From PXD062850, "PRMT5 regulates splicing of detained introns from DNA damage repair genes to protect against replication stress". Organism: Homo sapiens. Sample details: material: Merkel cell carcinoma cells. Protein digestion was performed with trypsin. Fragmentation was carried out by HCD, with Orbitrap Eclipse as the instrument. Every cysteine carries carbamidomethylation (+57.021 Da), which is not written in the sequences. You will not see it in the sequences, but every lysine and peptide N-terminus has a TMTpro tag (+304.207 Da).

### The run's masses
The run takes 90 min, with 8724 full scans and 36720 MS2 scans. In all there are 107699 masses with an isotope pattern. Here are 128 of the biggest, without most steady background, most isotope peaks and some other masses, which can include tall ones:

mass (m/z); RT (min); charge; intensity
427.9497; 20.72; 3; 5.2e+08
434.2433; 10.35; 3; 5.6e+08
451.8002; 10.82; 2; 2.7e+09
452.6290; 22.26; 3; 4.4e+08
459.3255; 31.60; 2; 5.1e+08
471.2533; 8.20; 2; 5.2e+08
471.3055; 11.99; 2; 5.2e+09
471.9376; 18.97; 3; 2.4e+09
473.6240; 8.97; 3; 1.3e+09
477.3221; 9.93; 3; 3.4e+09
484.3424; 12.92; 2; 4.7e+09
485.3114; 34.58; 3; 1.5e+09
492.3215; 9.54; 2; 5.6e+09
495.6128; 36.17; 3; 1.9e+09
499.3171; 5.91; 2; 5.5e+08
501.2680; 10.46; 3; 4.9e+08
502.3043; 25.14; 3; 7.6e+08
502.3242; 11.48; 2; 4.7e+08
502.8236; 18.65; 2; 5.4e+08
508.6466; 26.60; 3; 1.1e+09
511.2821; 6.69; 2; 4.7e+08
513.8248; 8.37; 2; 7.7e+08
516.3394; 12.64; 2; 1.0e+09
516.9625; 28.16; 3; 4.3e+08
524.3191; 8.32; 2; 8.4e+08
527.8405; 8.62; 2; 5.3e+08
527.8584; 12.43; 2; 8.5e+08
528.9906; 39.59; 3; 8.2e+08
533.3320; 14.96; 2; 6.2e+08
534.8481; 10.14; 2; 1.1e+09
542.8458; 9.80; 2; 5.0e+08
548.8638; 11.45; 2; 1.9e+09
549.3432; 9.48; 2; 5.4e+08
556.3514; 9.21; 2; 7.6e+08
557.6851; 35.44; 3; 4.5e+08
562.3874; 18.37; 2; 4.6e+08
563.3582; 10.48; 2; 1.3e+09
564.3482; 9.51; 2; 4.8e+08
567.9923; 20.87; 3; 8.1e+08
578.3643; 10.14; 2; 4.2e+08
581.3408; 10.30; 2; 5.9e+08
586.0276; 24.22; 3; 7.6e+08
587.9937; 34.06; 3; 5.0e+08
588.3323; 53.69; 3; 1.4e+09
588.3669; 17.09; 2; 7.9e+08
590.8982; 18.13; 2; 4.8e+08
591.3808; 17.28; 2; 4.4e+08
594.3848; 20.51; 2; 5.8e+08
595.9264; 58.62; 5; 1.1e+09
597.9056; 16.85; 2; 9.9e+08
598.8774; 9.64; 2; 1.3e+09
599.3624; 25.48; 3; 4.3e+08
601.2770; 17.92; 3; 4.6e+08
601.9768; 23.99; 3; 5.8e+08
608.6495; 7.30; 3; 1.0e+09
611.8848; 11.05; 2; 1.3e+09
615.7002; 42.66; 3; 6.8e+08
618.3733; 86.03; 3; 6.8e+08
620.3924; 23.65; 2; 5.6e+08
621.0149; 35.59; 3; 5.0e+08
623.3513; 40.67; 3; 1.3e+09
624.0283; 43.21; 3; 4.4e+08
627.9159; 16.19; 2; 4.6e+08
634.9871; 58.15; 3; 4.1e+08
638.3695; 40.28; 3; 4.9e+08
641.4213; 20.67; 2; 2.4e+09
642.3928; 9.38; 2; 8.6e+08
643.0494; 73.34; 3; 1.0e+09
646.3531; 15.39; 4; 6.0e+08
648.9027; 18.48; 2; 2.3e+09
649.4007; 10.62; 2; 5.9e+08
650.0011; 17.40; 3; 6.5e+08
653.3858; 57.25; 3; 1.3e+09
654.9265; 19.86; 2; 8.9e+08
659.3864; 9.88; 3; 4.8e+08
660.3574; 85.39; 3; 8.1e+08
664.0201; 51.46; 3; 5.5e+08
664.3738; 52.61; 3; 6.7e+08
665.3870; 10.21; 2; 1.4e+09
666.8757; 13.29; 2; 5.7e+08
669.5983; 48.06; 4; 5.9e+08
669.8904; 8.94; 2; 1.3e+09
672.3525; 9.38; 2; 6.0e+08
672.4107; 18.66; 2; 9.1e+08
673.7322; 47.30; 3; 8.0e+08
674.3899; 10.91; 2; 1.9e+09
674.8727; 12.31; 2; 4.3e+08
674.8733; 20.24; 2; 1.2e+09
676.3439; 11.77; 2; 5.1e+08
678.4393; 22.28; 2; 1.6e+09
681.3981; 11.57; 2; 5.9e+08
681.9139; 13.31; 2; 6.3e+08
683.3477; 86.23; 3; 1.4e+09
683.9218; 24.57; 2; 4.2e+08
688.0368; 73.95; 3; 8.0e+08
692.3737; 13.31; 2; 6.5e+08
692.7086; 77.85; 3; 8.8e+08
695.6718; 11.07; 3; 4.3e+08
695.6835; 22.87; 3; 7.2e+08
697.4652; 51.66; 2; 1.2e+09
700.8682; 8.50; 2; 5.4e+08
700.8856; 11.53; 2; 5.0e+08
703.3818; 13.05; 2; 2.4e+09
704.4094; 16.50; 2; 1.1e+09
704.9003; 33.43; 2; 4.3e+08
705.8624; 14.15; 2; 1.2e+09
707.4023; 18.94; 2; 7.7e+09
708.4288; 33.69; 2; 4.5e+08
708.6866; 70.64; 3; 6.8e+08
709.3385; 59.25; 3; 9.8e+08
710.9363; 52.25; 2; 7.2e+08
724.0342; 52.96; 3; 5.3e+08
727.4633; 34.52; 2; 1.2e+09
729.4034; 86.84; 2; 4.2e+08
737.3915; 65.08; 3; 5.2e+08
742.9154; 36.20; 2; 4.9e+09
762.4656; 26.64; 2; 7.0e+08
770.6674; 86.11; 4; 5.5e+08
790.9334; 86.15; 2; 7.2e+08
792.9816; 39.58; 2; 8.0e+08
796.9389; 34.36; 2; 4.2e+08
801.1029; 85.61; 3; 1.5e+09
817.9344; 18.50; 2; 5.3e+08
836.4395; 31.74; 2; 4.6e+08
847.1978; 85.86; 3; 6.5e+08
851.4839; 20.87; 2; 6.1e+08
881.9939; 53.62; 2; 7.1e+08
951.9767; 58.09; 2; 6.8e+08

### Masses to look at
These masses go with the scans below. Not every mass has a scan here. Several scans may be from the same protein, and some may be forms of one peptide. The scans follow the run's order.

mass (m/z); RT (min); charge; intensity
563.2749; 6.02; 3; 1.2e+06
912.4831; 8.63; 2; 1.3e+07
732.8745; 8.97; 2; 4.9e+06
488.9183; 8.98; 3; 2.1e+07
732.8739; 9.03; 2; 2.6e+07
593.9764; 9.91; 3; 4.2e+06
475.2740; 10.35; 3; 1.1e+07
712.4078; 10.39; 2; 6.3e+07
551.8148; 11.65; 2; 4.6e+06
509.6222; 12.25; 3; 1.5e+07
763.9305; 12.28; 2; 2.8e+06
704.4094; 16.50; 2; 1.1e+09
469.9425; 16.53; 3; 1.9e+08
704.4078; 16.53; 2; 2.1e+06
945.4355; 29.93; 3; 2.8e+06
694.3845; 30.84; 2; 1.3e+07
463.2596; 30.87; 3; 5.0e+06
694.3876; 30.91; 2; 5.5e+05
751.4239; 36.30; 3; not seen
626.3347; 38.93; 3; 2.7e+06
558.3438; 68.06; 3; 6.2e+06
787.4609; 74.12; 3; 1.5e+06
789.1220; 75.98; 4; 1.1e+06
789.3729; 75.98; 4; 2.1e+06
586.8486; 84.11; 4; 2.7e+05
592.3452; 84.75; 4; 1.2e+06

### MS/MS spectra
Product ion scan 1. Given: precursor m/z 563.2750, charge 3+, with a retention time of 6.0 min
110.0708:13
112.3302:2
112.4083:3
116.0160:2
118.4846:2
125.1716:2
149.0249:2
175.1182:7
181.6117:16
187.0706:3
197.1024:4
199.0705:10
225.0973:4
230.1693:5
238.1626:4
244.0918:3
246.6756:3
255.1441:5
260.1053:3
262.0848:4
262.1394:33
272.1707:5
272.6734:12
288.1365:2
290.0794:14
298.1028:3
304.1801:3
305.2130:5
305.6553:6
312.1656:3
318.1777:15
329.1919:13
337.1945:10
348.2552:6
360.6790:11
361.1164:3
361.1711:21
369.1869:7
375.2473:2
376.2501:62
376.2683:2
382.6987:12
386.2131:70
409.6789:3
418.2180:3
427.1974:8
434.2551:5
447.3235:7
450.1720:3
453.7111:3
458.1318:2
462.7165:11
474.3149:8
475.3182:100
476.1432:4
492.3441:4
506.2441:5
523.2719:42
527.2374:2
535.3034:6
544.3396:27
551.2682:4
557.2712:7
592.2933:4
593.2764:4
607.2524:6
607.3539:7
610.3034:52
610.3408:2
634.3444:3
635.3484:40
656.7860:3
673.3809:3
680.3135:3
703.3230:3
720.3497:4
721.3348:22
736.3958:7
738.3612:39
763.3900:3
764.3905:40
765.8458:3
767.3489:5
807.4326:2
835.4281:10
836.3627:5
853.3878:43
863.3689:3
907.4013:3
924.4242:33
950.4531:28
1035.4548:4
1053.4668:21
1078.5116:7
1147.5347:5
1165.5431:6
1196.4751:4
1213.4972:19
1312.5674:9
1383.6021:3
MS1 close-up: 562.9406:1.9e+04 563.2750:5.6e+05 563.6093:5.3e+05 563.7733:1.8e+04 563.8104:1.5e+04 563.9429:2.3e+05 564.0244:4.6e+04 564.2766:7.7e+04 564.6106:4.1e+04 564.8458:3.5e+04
Ranked matches:
1. AVCEADQSHGGPR, probability 0.99
Peak identities:
mz,ion
475.3182,b2
386.2131,y4
376.2501,b1
610.3034,y6
853.3878,y8
523.2719,y5
764.3905,b4
635.3484,b3
738.3612,y7
924.4242,y9
262.1394,y5++
950.4531,b6
721.3348,y7-NH3
1053.4668,y10
361.1711,y7-NH3++
1213.4972,y11
290.0794,internal-CE
110.0708,imm(H)
329.1919,y3
462.7165,y9++
360.6790,y7-H2O++
835.4281,b5
1312.5674,y12
427.1974,y8++
557.2712,prec-H2O+++
447.3235,a2
175.1182,y1
607.3539,a3
736.3958,a4
1078.5116,b7
369.1869,y4-NH3
607.2524,y11++
305.6553,y6++
348.2552,a1
1165.5431,b8
272.1707,y2
1147.5347,b8-H2O
255.1441,y2-NH3
305.2130,tag ion
836.3627,y8-NH3
506.2441,y5-NH3
720.3497,y7-H2O
225.0973,internal-SH
197.1024,internal-SH-CO
593.2764,y6-NH3
1035.4548,y10-H2O
1196.4751,y11-NH3
592.2933,y6-H2O
262.0848,internal-CE-CO
476.1432,internal-CEAD
361.1164,internal-CEA
680.3135,b10++
656.7860,y12++
187.0706,internal-AD
244.0918,internal-DQ
453.7111,y9-H2O++
312.1656,y3-NH3
260.1053,internal-VC
907.4013,y9-NH3
807.4326,a5
527.2374,y10++

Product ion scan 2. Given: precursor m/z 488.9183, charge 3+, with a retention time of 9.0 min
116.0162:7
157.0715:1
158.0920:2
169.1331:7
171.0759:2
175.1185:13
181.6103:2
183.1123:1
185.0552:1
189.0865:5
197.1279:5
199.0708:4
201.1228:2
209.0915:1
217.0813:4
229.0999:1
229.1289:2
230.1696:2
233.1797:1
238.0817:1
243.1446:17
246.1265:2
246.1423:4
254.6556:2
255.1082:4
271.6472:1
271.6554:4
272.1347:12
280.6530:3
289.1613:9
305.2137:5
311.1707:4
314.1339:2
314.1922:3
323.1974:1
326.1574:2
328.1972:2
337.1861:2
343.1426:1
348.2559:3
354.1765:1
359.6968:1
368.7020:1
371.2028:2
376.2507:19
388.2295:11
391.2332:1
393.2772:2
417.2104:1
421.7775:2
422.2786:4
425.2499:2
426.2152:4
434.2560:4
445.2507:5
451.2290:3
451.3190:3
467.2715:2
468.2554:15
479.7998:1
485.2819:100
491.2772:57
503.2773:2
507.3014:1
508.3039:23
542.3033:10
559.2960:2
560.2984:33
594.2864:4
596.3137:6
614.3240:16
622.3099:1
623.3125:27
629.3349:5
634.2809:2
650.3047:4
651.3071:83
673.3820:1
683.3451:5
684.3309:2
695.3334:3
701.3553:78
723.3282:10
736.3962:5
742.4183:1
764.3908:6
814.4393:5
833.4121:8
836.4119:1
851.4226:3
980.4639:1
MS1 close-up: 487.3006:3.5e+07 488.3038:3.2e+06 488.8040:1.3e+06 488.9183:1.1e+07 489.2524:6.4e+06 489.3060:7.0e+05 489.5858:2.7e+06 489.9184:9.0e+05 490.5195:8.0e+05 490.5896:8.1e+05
Ranked matches:
1. ECELSPGVNR, probability 0.90
Peak identities:
mz,ion
175.1185,y1
272.1347,y2-NH3
388.2295,y3
542.3033,y5
723.3282,b3
289.1613,y2
445.2507,y4
629.3349,y6
305.2137,tag ion
434.2560,b1
271.6554,y5++
594.2864,b2
695.3334,a3
371.2028,y3-NH3
158.0920,y1-NH3
836.4119,b4
742.4183,y7

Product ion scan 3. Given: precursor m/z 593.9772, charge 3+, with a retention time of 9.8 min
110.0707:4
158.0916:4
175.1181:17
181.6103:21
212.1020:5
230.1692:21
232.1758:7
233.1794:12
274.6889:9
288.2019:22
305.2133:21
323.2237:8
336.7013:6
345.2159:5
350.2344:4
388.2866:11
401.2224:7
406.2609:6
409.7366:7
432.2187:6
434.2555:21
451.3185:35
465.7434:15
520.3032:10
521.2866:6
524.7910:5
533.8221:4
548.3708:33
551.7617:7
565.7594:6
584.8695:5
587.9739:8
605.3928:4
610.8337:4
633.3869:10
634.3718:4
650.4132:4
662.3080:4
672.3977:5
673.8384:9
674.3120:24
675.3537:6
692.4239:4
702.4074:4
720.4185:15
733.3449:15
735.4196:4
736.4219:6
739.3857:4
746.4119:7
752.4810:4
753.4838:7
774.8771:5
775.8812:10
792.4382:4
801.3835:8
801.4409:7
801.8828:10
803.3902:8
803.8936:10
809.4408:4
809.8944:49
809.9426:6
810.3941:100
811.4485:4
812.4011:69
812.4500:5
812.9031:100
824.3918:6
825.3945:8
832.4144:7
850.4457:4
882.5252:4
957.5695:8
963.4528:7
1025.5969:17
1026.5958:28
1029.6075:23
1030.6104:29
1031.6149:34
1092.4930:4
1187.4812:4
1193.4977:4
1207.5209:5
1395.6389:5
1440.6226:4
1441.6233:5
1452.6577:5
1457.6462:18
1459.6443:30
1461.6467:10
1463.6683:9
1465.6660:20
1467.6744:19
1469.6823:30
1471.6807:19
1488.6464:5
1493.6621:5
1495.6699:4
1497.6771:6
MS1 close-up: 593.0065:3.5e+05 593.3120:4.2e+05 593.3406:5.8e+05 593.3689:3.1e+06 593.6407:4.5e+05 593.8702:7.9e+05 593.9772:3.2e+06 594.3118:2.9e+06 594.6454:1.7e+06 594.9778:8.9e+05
Ranked matches:
1. ESLSEEEAQK plus a sodium ion in place of a proton (+21.982 Da), site not determined, probability 0.40
Peak identities:
mz,ion
451.3185,y1
434.2555,b1
305.2133,tag ion
465.7434,y5++
633.3869,y3-NH3
673.8384,y9++
587.9739,prec-H2O+++
401.2224,y4++
801.4409,y4
406.2609,a1
521.2866,b2
650.4132,y3
850.4457,b5
634.3718,b3

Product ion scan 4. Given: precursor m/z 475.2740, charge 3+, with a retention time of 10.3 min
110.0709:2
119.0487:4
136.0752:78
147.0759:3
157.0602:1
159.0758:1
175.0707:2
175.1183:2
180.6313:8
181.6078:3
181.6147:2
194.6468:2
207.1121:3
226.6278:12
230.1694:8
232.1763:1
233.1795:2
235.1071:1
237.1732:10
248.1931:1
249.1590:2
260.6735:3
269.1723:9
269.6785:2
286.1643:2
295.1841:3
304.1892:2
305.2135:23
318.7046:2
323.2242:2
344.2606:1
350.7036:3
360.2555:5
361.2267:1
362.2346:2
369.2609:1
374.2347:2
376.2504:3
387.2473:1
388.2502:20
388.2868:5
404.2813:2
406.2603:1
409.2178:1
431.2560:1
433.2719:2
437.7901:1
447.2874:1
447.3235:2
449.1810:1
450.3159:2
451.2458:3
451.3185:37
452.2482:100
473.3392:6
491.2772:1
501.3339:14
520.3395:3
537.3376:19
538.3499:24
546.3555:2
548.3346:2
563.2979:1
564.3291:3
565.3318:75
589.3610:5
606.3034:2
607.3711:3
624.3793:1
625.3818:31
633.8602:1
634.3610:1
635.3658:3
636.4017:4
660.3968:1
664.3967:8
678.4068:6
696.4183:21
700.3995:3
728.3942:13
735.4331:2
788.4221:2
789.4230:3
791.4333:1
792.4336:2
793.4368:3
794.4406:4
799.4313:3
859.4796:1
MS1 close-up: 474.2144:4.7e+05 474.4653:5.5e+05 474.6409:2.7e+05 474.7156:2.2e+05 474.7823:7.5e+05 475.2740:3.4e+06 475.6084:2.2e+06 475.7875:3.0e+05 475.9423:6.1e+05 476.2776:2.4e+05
Ranked matches:
1. M(ox)IYASSK, probability 0.99
Peak identities:
mz,ion
452.2482,b1
136.0752,imm(Y)
565.3318,b2
451.3185,y1
625.3818,y3
538.3499,y2
305.2135,tag ion
696.4183,y4
537.3376,a2
501.3339,b2-CH4SO
728.3942,b3
664.3967,b3-CH4SO
678.4068,y4-H2O
700.3995,a3
607.3711,y3-H2O
799.4313,b4
520.3395,y2-H2O
207.1121,internal-YA-CO
147.0759,internal-SS-CO
260.6735,y2-H2O++
269.6785,y2++
735.4331,b4-CH4SO
175.0707,internal-SS
304.1892,y3-H2O++
159.0758,internal-AS
157.0602,internal-SS-H2O
859.4796,y5
235.1071,internal-YA

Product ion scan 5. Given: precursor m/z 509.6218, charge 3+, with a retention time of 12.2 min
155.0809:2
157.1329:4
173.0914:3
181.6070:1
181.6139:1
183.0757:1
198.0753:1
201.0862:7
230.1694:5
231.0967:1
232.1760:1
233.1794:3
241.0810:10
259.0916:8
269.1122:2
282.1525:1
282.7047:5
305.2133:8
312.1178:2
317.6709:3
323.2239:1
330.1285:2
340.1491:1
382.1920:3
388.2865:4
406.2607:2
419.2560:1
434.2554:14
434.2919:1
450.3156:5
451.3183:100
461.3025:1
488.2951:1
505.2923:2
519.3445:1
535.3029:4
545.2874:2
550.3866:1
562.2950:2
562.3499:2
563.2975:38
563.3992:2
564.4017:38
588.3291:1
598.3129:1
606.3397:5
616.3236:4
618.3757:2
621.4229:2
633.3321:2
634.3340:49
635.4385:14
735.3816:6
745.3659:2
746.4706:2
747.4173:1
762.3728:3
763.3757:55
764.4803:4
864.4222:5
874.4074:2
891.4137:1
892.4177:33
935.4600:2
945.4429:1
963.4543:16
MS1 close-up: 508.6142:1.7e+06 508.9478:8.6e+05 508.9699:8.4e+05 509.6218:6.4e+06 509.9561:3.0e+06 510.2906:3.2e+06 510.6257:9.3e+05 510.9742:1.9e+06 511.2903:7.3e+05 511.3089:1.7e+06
Ranked matches:
1. EEAEEALK, probability 0.99
Peak identities:
mz,ion
451.3183,y1
763.3757,b4
634.3340,b3
563.2975,b2
564.4017,y2
892.4177,b5
963.4543,b6
434.2554,b1
635.4385,y3
241.0810,internal-EE-H2O
259.0916,internal-EE
305.2133,tag ion
201.0862,internal-EA
735.3816,a4
606.3397,a3
282.7047,y2++
864.4222,a5
616.3236,b3-H2O
764.4803,y4
535.3029,a2
173.0914,internal-EA-CO
406.2607,a1
745.3659,b4-H2O
312.1178,internal-EAE-H2O
935.4600,a6
746.4706,y4-H2O
874.4074,b5-H2O
330.1285,internal-EAE
545.2874,b2-H2O
945.4429,b6-H2O
183.0757,internal-EA-H2O
231.0967,internal-EE-CO
434.2919,y1-NH3

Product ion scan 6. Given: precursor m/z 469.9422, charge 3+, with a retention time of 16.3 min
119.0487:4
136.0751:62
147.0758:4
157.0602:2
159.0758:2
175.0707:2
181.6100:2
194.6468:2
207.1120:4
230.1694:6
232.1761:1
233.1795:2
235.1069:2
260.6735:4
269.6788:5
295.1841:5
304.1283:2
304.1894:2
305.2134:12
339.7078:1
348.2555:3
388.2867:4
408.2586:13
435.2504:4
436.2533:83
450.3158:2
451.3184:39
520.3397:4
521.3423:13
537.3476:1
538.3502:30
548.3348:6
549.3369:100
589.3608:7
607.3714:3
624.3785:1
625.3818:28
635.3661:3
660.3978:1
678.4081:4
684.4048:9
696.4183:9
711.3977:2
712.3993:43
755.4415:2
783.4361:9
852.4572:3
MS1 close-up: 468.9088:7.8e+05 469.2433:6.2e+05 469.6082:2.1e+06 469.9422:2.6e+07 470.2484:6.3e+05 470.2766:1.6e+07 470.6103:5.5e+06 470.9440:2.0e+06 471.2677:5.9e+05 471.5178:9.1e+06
Against scan 4, this peptide measures about 16.00 Da lighter. The peaks in common include scan 4's y1, y2, y2++, y3 and y4. Shifted by that mass: scan 4's b1 to 436.2533, b2 to 549.3369, b3 to 712.3993, b4 to 783.4361.
Ranked matches:
1. MIYASSK, probability 0.99
Peak identities:
mz,ion
549.3369,b2
436.2533,b1
136.0751,imm(Y)
712.3993,b3
451.3184,y1
538.3502,y2
625.3818,y3
521.3423,a2
408.2586,a1
305.2134,tag ion
684.4048,a3
696.4183,y4
783.4361,b4
269.6788,y2++
678.4081,y4-H2O
520.3397,y2-H2O
260.6735,y2-H2O++
207.1120,internal-YA-CO
147.0758,internal-SS-CO
607.3714,y3-H2O
852.4572,b5-H2O
175.0707,internal-SS
157.0602,internal-SS-H2O
235.1069,internal-YA
304.1894,y3-H2O++
159.0758,internal-AS
755.4415,a4
339.7078,y4-H2O++

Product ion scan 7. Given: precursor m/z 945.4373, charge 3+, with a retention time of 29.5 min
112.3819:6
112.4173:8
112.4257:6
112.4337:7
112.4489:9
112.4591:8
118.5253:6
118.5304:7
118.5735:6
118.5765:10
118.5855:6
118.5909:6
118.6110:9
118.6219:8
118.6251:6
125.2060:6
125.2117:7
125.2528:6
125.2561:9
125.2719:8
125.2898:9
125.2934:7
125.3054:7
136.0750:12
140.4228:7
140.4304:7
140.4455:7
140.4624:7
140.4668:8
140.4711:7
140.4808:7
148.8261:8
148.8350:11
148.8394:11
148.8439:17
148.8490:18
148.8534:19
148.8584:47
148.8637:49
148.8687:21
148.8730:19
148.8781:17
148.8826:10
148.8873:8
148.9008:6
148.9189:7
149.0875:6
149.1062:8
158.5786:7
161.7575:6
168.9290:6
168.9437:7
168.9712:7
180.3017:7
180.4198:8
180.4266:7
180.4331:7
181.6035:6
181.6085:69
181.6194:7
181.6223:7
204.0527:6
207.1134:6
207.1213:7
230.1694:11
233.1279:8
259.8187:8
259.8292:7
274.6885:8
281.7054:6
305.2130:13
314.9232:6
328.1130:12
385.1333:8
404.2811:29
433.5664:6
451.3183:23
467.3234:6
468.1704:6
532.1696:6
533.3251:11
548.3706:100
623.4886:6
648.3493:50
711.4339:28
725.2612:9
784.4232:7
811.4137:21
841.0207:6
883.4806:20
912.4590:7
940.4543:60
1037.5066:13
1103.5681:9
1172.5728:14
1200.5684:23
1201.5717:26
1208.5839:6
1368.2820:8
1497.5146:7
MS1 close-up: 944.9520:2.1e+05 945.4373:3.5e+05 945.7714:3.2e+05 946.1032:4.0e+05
Ranked matches:
1. VEDYEPYPDDGM(ox)GYGDYPK, probability 0.99
Peak identities:
mz,ion
548.3706,y2
940.4543,b5
648.3493,b3
404.2811,b1
711.4339,y3
1201.5717,b7 M+1
451.3183,y1
1200.5684,b7
811.4137,b4
883.4806,y5
1172.5728,a7
1037.5066,b6
305.2130,tag ion
136.0750,imm(Y)
328.1130,internal-PDD
533.3251,b2
1103.5681,y7
385.1333,internal-PDDG
274.6885,y2++
912.4590,a5
532.1696,internal-PDDGM(ox)

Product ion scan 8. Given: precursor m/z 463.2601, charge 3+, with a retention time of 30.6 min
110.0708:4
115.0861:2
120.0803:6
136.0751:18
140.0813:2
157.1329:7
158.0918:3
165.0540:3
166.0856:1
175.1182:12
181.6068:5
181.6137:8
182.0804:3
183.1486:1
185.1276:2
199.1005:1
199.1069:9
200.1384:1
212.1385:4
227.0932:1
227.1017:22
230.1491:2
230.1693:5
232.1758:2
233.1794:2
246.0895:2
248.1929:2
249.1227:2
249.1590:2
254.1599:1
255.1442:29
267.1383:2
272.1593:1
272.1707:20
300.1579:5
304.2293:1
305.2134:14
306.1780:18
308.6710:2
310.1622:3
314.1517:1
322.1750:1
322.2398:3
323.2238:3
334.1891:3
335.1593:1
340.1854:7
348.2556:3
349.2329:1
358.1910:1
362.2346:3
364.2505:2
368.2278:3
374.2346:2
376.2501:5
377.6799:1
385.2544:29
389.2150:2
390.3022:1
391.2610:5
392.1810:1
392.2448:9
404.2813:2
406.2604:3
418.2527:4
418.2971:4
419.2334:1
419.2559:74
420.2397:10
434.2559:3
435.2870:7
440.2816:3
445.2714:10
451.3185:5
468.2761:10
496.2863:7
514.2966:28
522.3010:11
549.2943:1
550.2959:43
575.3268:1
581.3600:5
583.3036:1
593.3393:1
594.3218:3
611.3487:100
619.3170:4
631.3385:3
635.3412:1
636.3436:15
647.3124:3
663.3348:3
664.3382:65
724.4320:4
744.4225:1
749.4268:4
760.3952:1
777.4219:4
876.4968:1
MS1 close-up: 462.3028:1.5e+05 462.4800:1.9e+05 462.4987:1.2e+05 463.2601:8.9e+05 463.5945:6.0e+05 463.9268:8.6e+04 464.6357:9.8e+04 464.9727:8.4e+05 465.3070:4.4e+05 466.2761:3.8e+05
Ranked matches:
1. NMNLPEIPR, probability 0.99
Peak identities:
mz,ion
611.3487,y5
419.2559,b1
664.3382,b3
550.2959,b2
385.2544,y3
255.1442,y2-NH3
514.2966,y4
227.1017,internal-PE
272.1707,y2
306.1780,y5++
636.3436,a3
305.2134,tag ion
175.1182,y1
522.3010,a2
199.1069,internal-PE-CO
340.1854,internal-LPE
496.2863,y4-H2O
391.2610,a1
777.4219,b4
724.4320,y6
749.4268,a4
647.3124,b3-NH3
594.3218,y5-NH3
368.2278,y3-NH3
158.0918,y1-NH3
246.0895,internal-MN
593.3393,y5-H2O
254.1599,y2-H2O
760.3952,b4-NH3
322.1750,internal-LPE-H2O

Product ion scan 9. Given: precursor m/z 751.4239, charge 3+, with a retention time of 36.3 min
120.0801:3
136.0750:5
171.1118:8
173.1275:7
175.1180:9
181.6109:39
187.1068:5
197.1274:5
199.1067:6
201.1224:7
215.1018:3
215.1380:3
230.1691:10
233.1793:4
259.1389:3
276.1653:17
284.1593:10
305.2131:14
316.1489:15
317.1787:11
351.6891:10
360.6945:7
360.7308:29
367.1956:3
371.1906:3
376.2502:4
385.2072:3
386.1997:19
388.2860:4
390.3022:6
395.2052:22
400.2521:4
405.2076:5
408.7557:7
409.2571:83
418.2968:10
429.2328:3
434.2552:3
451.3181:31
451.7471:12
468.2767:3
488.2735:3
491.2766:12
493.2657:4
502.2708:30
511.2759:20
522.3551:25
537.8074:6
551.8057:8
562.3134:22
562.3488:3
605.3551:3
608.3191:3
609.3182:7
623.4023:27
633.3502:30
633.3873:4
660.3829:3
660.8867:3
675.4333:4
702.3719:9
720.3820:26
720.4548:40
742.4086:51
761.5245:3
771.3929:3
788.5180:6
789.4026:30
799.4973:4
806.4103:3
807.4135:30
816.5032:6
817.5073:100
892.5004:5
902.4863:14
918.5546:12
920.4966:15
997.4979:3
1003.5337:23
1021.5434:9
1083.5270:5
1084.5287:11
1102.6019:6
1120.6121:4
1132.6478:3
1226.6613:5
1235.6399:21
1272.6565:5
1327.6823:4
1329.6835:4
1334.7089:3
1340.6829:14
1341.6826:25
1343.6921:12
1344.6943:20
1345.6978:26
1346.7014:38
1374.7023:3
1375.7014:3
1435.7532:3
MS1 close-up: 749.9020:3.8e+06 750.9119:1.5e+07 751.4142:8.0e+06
Ranked matches:
1. ADAASSLTVDVTPPTAK, probability 0.99
Peak identities:
mz,ion
817.5073,y5
409.2571,y5++
720.4548,y4
451.3181,y1
807.4135,b6
633.3502,b4
789.4026,b6-H2O
360.7308,y4++
623.4023,y3
720.3820,b5
522.3551,y2
1003.5337,b8-H2O
562.3134,b3
1235.6399,b10
316.1489,internal-TVD
920.4966,b7
902.4863,b7-H2O
305.2131,tag ion
491.2766,b2
918.5546,y6
702.3719,b5-H2O
1021.5434,b8
171.1118,internal-TP-CO
201.1224,internal-SL
173.1275,internal-SL-CO
1102.6019,b9-H2O
199.1067,internal-TP
197.1274,internal-LT-H2O
892.5004,a7
187.1068,internal-VD-CO
376.2502,b1
400.2521,y5-H2O++
799.4973,y5-H2O
1120.6121,b9
429.2328,internal-LTVD
1435.7532,b12
215.1018,internal-VD
367.1956,internal-PPTA
1132.6478,y8
1334.7089,b11
215.1380,internal-LT
605.3551,a4

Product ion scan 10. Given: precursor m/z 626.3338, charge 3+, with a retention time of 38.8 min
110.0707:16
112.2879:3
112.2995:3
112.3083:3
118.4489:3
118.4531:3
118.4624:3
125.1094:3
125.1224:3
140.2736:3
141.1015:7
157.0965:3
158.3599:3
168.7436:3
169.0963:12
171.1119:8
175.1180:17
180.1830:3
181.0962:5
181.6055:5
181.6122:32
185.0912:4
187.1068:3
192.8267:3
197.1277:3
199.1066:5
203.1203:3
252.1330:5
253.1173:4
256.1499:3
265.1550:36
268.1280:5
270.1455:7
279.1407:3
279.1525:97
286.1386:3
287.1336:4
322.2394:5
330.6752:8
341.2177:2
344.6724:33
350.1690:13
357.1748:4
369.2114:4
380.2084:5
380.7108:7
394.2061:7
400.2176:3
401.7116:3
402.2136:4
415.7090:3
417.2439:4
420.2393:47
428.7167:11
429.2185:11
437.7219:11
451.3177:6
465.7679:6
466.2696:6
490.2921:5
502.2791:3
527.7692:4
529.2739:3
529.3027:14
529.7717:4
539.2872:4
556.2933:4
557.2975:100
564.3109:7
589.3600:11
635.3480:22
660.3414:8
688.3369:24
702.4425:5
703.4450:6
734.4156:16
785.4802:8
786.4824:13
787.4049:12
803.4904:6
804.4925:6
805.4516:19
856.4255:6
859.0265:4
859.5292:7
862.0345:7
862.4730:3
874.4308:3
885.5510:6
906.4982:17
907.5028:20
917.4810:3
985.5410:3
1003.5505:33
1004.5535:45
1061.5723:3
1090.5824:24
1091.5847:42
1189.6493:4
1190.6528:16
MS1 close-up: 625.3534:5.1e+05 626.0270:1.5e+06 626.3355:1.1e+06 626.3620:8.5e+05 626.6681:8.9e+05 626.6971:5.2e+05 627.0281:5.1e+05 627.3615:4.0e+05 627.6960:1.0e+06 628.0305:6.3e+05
Ranked matches:
1. DHMVSPTAVAFLER, probability 0.99
Peak identities:
mz,ion
557.2975,b2
279.1525,b2++
420.2393,b1
344.6724,b3++
1003.5505,y9
1090.5824,y10
688.3369,b3
635.3480,y5
805.4516,y7
175.1180,y1
906.4982,y8
110.0707,imm(H)
734.4156,y6
529.3027,a2
787.4049,b4
169.0963,internal-VS-H2O
429.2185,b5-H2O++ M+1
428.7167,b5-H2O++
437.7219,b5++
660.3414,a3
171.1119,internal-AV
564.3109,y4
394.2061,b4++
270.1455,b2-H2O++
856.4255,b5-H2O
181.0962,internal-PT-H2O
199.1066,internal-PT
268.1280,internal-SPT-H2O
287.1336,y2-NH3
369.2114,internal-PTAV
527.7692,b7-H2O++
417.2439,y3
539.2872,b2-H2O
185.0912,internal-SP
1189.6493,y11
357.1748,internal-SPTA
400.2176,y3-NH3
157.0965,internal-SP-CO
985.5410,y9-H2O
874.4308,b5
502.2791,y9++
286.1386,internal-SPT
187.1068,internal-VS

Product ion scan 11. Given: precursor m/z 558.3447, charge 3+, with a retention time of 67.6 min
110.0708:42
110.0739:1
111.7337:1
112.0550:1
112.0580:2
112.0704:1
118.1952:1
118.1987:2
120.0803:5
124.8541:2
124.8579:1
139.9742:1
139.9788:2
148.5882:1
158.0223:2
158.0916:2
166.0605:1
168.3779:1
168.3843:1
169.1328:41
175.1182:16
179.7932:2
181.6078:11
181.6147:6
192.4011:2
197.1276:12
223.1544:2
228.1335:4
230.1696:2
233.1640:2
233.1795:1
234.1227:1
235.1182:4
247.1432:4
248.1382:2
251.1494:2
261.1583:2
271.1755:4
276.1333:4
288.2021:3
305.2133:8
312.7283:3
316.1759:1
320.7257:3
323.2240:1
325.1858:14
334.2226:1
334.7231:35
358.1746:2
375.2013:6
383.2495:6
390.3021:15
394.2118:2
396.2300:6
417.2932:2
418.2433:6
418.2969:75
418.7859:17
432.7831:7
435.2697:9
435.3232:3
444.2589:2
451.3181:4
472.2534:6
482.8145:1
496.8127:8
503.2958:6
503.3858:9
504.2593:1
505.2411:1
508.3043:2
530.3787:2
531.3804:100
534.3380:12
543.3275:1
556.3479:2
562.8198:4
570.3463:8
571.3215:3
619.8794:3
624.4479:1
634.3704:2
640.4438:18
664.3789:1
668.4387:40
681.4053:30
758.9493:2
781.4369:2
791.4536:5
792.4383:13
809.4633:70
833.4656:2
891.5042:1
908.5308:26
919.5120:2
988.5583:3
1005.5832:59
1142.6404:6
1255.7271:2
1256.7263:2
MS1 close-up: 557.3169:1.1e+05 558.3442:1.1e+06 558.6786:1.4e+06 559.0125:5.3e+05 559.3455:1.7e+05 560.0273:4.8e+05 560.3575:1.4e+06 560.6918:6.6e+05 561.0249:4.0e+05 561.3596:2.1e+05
Ranked matches:
1. LIHPVQFVFLR, probability 0.99
Peak identities:
mz,ion
531.3804,b2
418.2969,b1
809.4633,y6
1005.5832,y8
110.0708,imm(H)
169.1328,internal-PV-CO
668.4387,b3
334.7231,b3++
681.4053,y5
908.5308,y7
640.4438,a3
175.1182,y1
390.3021,a1
325.1858,internal-PVQ
792.4383,y6-NH3
534.3380,y4
197.1276,internal-PV
503.3858,a2
435.2697,y3
496.8127,b6++
305.2133,tag ion
570.3463,b7++
432.7831,b5++
1142.6404,y9
375.2013,internal-VQF
472.2534,internal-PVQF
418.2433,y3-NH3
383.2495,b4++
503.2958,y8++
120.0803,imm(F)
271.1755,y2-NH3
276.1333,internal-QF
235.1182,internal-HP
247.1432,internal-FV
228.1335,internal-VQ
288.2021,y2
571.3215,internal-PVQFV
988.5583,y8-NH3
619.8794,b8++
1256.7263,y10 M+1
1255.7271,y10
233.1640,internal-FL-CO
158.0916,y1-NH3
394.2118,internal-FVF
248.1382,internal-QF-CO
251.1494,internal-IH
261.1583,internal-FL
223.1544,internal-IH-CO
664.3789,y5-NH3
891.5042,y7-NH3

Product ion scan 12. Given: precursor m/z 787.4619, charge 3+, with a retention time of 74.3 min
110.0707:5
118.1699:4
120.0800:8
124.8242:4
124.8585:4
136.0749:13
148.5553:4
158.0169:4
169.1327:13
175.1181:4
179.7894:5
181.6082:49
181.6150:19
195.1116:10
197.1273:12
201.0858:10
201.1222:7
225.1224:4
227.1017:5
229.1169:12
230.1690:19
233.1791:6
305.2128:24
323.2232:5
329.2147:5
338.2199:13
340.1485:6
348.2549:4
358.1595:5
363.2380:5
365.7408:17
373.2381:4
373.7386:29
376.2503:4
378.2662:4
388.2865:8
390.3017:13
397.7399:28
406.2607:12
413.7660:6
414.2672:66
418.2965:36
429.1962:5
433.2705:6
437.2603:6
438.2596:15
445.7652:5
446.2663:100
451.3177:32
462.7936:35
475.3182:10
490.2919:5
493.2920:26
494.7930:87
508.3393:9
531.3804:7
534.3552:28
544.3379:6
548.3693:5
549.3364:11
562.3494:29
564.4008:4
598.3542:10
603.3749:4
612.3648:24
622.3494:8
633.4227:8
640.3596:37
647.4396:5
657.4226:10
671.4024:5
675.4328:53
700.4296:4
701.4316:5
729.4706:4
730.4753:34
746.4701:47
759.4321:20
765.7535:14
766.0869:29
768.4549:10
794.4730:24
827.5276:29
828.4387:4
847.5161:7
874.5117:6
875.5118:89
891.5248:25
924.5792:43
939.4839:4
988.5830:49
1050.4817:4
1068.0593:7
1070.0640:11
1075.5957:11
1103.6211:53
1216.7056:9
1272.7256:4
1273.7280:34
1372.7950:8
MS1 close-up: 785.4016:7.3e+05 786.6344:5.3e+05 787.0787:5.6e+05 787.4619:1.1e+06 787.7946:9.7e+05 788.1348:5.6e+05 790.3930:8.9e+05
Ranked matches:
1. LGSIAEIDLGVPPPVM(ox)K, probability 0.99
Peak identities:
mz,ion
446.2663,y5++
875.5118,b6
494.7930,y6++
414.2672,y5-CH4SO++
1103.6211,b8
675.4328,b4
746.4701,b5
924.5792,y6-CH4SO
418.2965,b1
462.7936,y6-CH4SO++
730.4753,y4-CH4SO
1273.7280,b10
451.3177,y1
827.5276,y5-CH4SO
562.3494,b3
397.7399,y4++
534.3552,a3
891.5248,y5
305.2128,tag ion
794.4730,y4
365.7408,y4-CH4SO++
169.1327,internal-VP-CO
390.3017,a1
229.1169,internal-ID
197.1273,internal-VP
598.3542,y2
201.0858,internal-AE
657.4226,b4-H2O
475.3182,b2
195.1116,internal-PP
1216.7056,b9
1372.7950,b11
633.4227,y3-CH4SO
201.1222,internal-SI
847.5161,a6
340.1485,internal-EID-H2O
358.1595,internal-EID
647.4396,a4
429.1962,internal-AEID

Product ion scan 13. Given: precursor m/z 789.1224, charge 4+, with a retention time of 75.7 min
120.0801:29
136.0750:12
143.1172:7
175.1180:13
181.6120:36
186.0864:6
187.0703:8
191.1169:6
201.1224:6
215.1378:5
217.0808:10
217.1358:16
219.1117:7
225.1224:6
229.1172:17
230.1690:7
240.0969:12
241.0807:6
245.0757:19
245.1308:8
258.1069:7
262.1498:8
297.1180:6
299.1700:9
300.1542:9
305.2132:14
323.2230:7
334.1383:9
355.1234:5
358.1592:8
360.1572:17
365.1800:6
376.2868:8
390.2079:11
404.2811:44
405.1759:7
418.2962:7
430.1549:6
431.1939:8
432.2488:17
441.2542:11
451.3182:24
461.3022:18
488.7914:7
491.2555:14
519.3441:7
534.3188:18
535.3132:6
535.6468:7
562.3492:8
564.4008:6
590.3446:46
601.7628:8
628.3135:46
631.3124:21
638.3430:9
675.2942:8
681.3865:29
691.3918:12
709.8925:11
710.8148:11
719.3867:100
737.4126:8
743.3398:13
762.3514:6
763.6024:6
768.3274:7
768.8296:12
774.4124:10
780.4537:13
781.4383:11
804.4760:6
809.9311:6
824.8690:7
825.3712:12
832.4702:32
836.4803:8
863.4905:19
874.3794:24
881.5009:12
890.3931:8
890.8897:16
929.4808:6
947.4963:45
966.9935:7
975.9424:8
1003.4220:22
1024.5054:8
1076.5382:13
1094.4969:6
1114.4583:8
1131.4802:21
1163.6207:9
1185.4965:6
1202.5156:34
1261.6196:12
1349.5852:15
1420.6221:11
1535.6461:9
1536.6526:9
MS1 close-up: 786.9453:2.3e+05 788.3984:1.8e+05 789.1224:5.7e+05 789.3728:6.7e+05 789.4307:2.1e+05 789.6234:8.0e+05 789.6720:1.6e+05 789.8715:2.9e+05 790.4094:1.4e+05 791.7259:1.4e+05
Ranked matches:
1. VGEELDEQGIMLDAFAQEMDHTQSR, probability 0.99
Peak identities:
mz,ion
719.3867,b4
628.3135,y5
590.3446,b3
947.4963,b6
404.2811,b1
1202.5156,y10
832.4702,b5
120.0801,imm(F)
874.3794,y7
1003.4220,y8
1131.4802,y9
245.0757,internal-DE
461.3022,b2
229.1172,internal-LD
360.1572,internal-MLD
890.8897,y15++ M+1
217.1358,internal-IM-CO
1349.5852,y11
305.2132,tag ion
491.2555,y4
1076.5382,b7
743.3398,y6
175.1180,y1
691.3918,a4
825.3712,y14++ M+1
1261.6196,b9
768.8296,y13++ M+1
240.0969,internal-EQ-H2O
710.8148,y12++
1420.6221,y12
390.2079,y3
217.0808,internal-DE-CO
334.1383,internal-DAF
300.1542,internal-LDA
1536.6526,y13 M+1
299.1700,internal-QGI
1535.6461,y13
376.2868,a1
245.1308,internal-IM
562.3492,a3
675.2942,y11++
431.1939,internal-MLDA
890.3931,y15++
1114.4583,y9-NH3
601.7628,y10++
358.1592,internal-ELD
187.0703,internal-GE
262.1498,y2
768.3274,y13++
219.1117,internal-AF
405.1759,internal-DAFA
258.1069,internal-EQ
824.8690,y14++
1185.4965,y10-NH3
201.1224,internal-LD-CO
804.4760,a5
929.4808,b6-H2O
191.1169,internal-AF-CO
186.0864,internal-QG
430.1549,internal-DEQG

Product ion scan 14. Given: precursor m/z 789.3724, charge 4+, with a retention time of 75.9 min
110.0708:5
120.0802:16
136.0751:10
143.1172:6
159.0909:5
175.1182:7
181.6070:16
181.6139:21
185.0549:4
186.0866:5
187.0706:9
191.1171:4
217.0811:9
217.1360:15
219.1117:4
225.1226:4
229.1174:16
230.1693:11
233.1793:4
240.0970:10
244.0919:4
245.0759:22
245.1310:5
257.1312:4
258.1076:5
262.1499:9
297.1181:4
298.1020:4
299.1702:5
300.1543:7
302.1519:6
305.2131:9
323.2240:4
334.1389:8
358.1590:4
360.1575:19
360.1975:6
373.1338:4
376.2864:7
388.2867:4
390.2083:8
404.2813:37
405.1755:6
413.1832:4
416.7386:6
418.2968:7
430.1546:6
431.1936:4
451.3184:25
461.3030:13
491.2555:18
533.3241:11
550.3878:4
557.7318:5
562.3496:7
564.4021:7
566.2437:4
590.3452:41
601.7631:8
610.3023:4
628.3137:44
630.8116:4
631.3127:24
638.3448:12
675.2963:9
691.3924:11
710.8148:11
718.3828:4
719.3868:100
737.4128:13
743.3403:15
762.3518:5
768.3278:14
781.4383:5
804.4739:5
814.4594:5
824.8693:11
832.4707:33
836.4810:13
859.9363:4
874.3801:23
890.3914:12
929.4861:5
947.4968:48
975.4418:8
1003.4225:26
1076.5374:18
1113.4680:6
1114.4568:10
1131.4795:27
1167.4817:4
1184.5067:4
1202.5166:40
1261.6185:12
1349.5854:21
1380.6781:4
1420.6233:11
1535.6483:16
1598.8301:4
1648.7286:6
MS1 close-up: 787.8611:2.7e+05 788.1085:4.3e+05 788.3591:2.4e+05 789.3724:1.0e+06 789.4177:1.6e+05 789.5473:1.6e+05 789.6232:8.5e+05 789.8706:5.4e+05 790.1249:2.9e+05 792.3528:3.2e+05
Ranked matches:
1. VGEELDEQGIMLDAFAQEMDHTQSR as its M+1 isotope, probability 0.99
Peak identities:
mz,ion
719.3868,b4
947.4968,b6
628.3137,y5
590.3452,b3
1202.5166,y10
404.2813,b1
832.4707,b5
1131.4795,y9
1003.4225,y8
874.3801,y7
245.0759,internal-DE
1349.5854,y11
360.1575,internal-MLD
491.2555,y4
1076.5374,b7
229.1174,internal-LD
120.0802,imm(F)
1535.6483,y13
743.3403,y6
217.1360,internal-IM-CO
768.3278,y13++
461.3030,b2
890.3914,y15++
1261.6185,b9
710.8148,y12++
824.8693,y14++
691.3924,a4
1420.6233,y12
1114.4568,y9-NH3
240.0970,internal-EQ-H2O
305.2131,tag ion
217.0811,internal-DE-CO
675.2963,y11++
187.0706,internal-GE
262.1499,y2
334.1389,internal-DAF
601.7631,y10++
975.4418,y17++
390.2083,y3
376.2864,a1
300.1543,internal-LDA
175.1182,y1
562.3496,a3
1113.4680,y9-H2O
302.1519,internal-GIM
1648.7286,y14
405.1755,internal-DAFA
430.1546,internal-DEQG
245.1310,internal-IM
299.1702,internal-QGI
557.7318,y9-NH3++
186.0866,internal-QG
258.1076,internal-EQ
929.4861,b6-H2O
814.4594,b5-H2O
804.4739,a5
110.0708,imm(H)
610.3023,y5-H2O
431.1936,internal-MLDA
566.2437,y9++
191.1171,internal-AF-CO
219.1117,internal-AF
1184.5067,y10-H2O
358.1590,internal-ELD
373.1338,internal-DEQ

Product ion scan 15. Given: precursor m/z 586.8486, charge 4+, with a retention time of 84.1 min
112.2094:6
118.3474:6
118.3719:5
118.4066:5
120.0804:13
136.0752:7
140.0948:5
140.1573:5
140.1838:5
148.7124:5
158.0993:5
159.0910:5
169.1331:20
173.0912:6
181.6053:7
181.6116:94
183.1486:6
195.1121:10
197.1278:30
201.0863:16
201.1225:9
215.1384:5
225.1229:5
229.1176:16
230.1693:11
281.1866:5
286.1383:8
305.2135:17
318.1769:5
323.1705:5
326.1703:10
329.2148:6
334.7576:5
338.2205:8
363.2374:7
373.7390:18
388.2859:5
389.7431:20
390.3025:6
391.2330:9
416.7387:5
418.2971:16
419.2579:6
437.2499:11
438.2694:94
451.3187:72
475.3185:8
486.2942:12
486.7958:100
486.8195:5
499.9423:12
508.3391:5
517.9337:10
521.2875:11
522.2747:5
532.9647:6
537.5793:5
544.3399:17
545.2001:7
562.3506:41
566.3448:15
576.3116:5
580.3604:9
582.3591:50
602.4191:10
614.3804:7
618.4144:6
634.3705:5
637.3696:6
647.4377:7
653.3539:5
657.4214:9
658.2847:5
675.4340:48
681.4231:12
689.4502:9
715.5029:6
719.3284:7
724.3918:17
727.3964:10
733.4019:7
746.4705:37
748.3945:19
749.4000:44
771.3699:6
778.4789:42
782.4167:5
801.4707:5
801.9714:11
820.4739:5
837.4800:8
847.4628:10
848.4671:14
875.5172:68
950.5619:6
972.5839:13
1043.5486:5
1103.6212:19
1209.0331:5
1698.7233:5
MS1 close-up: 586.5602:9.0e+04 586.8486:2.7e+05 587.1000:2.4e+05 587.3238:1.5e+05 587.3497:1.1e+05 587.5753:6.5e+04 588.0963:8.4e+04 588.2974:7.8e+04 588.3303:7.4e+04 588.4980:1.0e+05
Compared with scan 12, the neutral mass is about 16.00 Da lighter. Recurring here: that scan's b1, b2, b3, b4, b5, b6, b8 and y1. Shifted by that mass, divided by the ion's charge: that scan's y2 to 582.3591, y4 to 778.4789, y4++ to 389.7431, y5++ to 438.2694, y6++ to 486.7958.
Ranked matches:
1. LGSIAEIDLGVPPPVMK, probability 0.99
Peak identities:
mz,ion
486.7958,y6++
438.2694,y5++
451.3187,y1
875.5172,b6
582.3591,y2
675.4340,b4
778.4789,y4
562.3506,b3
746.4705,b5
197.1278,internal-VP
169.1331,internal-VP-CO
389.7431,y4++
1103.6212,b8
544.3399,b3-H2O
305.2135,tag ion
201.0863,internal-AE
229.1176,internal-ID
418.2971,b1
972.5839,y6
681.4231,y3
195.1121,internal-PP
657.4214,b4-H2O
201.1225,internal-SI
391.2330,internal-VPPP
475.3185,b2
286.1383,internal-DLG
647.4377,a4
390.3025,a1
173.0912,internal-AE-CO
522.2747,internal-PPPVM

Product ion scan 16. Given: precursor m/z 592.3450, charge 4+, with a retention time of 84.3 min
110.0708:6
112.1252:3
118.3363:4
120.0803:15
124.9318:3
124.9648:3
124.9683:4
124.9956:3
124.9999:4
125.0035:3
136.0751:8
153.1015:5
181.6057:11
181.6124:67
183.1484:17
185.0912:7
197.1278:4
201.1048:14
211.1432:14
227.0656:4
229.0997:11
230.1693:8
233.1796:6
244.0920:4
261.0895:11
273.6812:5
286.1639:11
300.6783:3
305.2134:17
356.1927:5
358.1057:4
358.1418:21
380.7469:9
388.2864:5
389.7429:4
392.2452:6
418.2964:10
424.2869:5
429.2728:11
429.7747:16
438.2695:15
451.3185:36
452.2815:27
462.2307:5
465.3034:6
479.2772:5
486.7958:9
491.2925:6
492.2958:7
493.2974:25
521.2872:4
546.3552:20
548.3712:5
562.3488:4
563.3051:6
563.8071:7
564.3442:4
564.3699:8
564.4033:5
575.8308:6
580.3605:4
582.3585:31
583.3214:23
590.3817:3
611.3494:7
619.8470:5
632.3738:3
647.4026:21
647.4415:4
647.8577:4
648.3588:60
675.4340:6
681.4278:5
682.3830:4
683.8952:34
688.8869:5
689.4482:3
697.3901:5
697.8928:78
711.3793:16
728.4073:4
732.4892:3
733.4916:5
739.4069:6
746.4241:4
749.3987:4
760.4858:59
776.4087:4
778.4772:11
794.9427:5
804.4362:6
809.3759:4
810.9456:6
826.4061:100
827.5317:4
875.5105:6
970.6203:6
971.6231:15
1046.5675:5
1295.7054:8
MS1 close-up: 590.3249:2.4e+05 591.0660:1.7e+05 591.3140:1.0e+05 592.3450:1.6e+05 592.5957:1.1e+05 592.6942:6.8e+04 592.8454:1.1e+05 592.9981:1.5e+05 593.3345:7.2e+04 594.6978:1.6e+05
Ranked matches: unidentified

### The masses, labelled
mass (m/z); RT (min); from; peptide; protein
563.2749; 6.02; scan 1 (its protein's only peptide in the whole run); AVCEADQSHGGPR; TRAFD1 (rests on one peptide)
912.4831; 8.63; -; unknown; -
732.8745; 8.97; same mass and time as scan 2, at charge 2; ECELSPGVNR; SRRT
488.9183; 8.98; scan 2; ECELSPGVNR; SRRT
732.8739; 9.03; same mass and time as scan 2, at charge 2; ECELSPGVNR; SRRT
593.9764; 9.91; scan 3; ESLSEEEAQK plus a sodium ion in place of a proton (+21.982 Da), site not determined (only a guess); SRRT, if the peptide is right
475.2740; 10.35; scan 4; M(ox)IYASSK; CFL1 (or a close relative)
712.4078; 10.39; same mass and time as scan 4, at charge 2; M(ox)IYASSK; CFL1 (or a close relative)
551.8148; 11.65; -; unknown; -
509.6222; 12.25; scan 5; EEAEEALK; SRRT
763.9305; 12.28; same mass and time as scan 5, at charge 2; EEAEEALK; SRRT
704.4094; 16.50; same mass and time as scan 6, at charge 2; MIYASSK; CFL1 (or a close relative)
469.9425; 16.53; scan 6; MIYASSK; CFL1 (or a close relative)
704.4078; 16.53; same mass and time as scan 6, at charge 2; MIYASSK; CFL1 (or a close relative)
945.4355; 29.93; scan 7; VEDYEPYPDDGM(ox)GYGDYPK; NDUFB8
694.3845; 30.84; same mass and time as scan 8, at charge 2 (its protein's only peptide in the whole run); NMNLPEIPR; AP3S1 (rests on one peptide)
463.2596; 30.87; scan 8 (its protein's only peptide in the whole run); NMNLPEIPR; AP3S1 (rests on one peptide)
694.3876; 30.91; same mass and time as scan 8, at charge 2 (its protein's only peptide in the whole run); NMNLPEIPR; AP3S1 (rests on one peptide)
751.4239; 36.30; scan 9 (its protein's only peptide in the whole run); ADAASSLTVDVTPPTAK; GORASP2 (rests on one peptide)
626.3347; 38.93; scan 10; DHMVSPTAVAFLER; STX10
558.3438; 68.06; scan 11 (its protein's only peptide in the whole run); LIHPVQFVFLR; ALG11 (rests on one peptide)
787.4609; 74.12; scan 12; LGSIAEIDLGVPPPVM(ox)K; SRRT
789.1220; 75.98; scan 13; VGEELDEQGIMLDAFAQEMDHTQSR; STX10
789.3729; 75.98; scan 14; VGEELDEQGIMLDAFAQEMDHTQSR as its M+1 isotope; STX10
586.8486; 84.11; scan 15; LGSIAEIDLGVPPPVMK; SRRT
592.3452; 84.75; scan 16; unknown; -

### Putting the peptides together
- Scans 2, 5, 12 and 15: 3 peptides of Serrate RNA effector molecule homolog (SRRT, Q9BXP5). These scans cover residues 134-150, 384-391 and 489-498 of its 876 residues. Scan 3 may belong here too.
- Scans 10, 13 and 14: 2 peptides of Syntaxin-10 (STX10, O60499). These scans cover residues 104-117 and 184-208 of its 249 residues.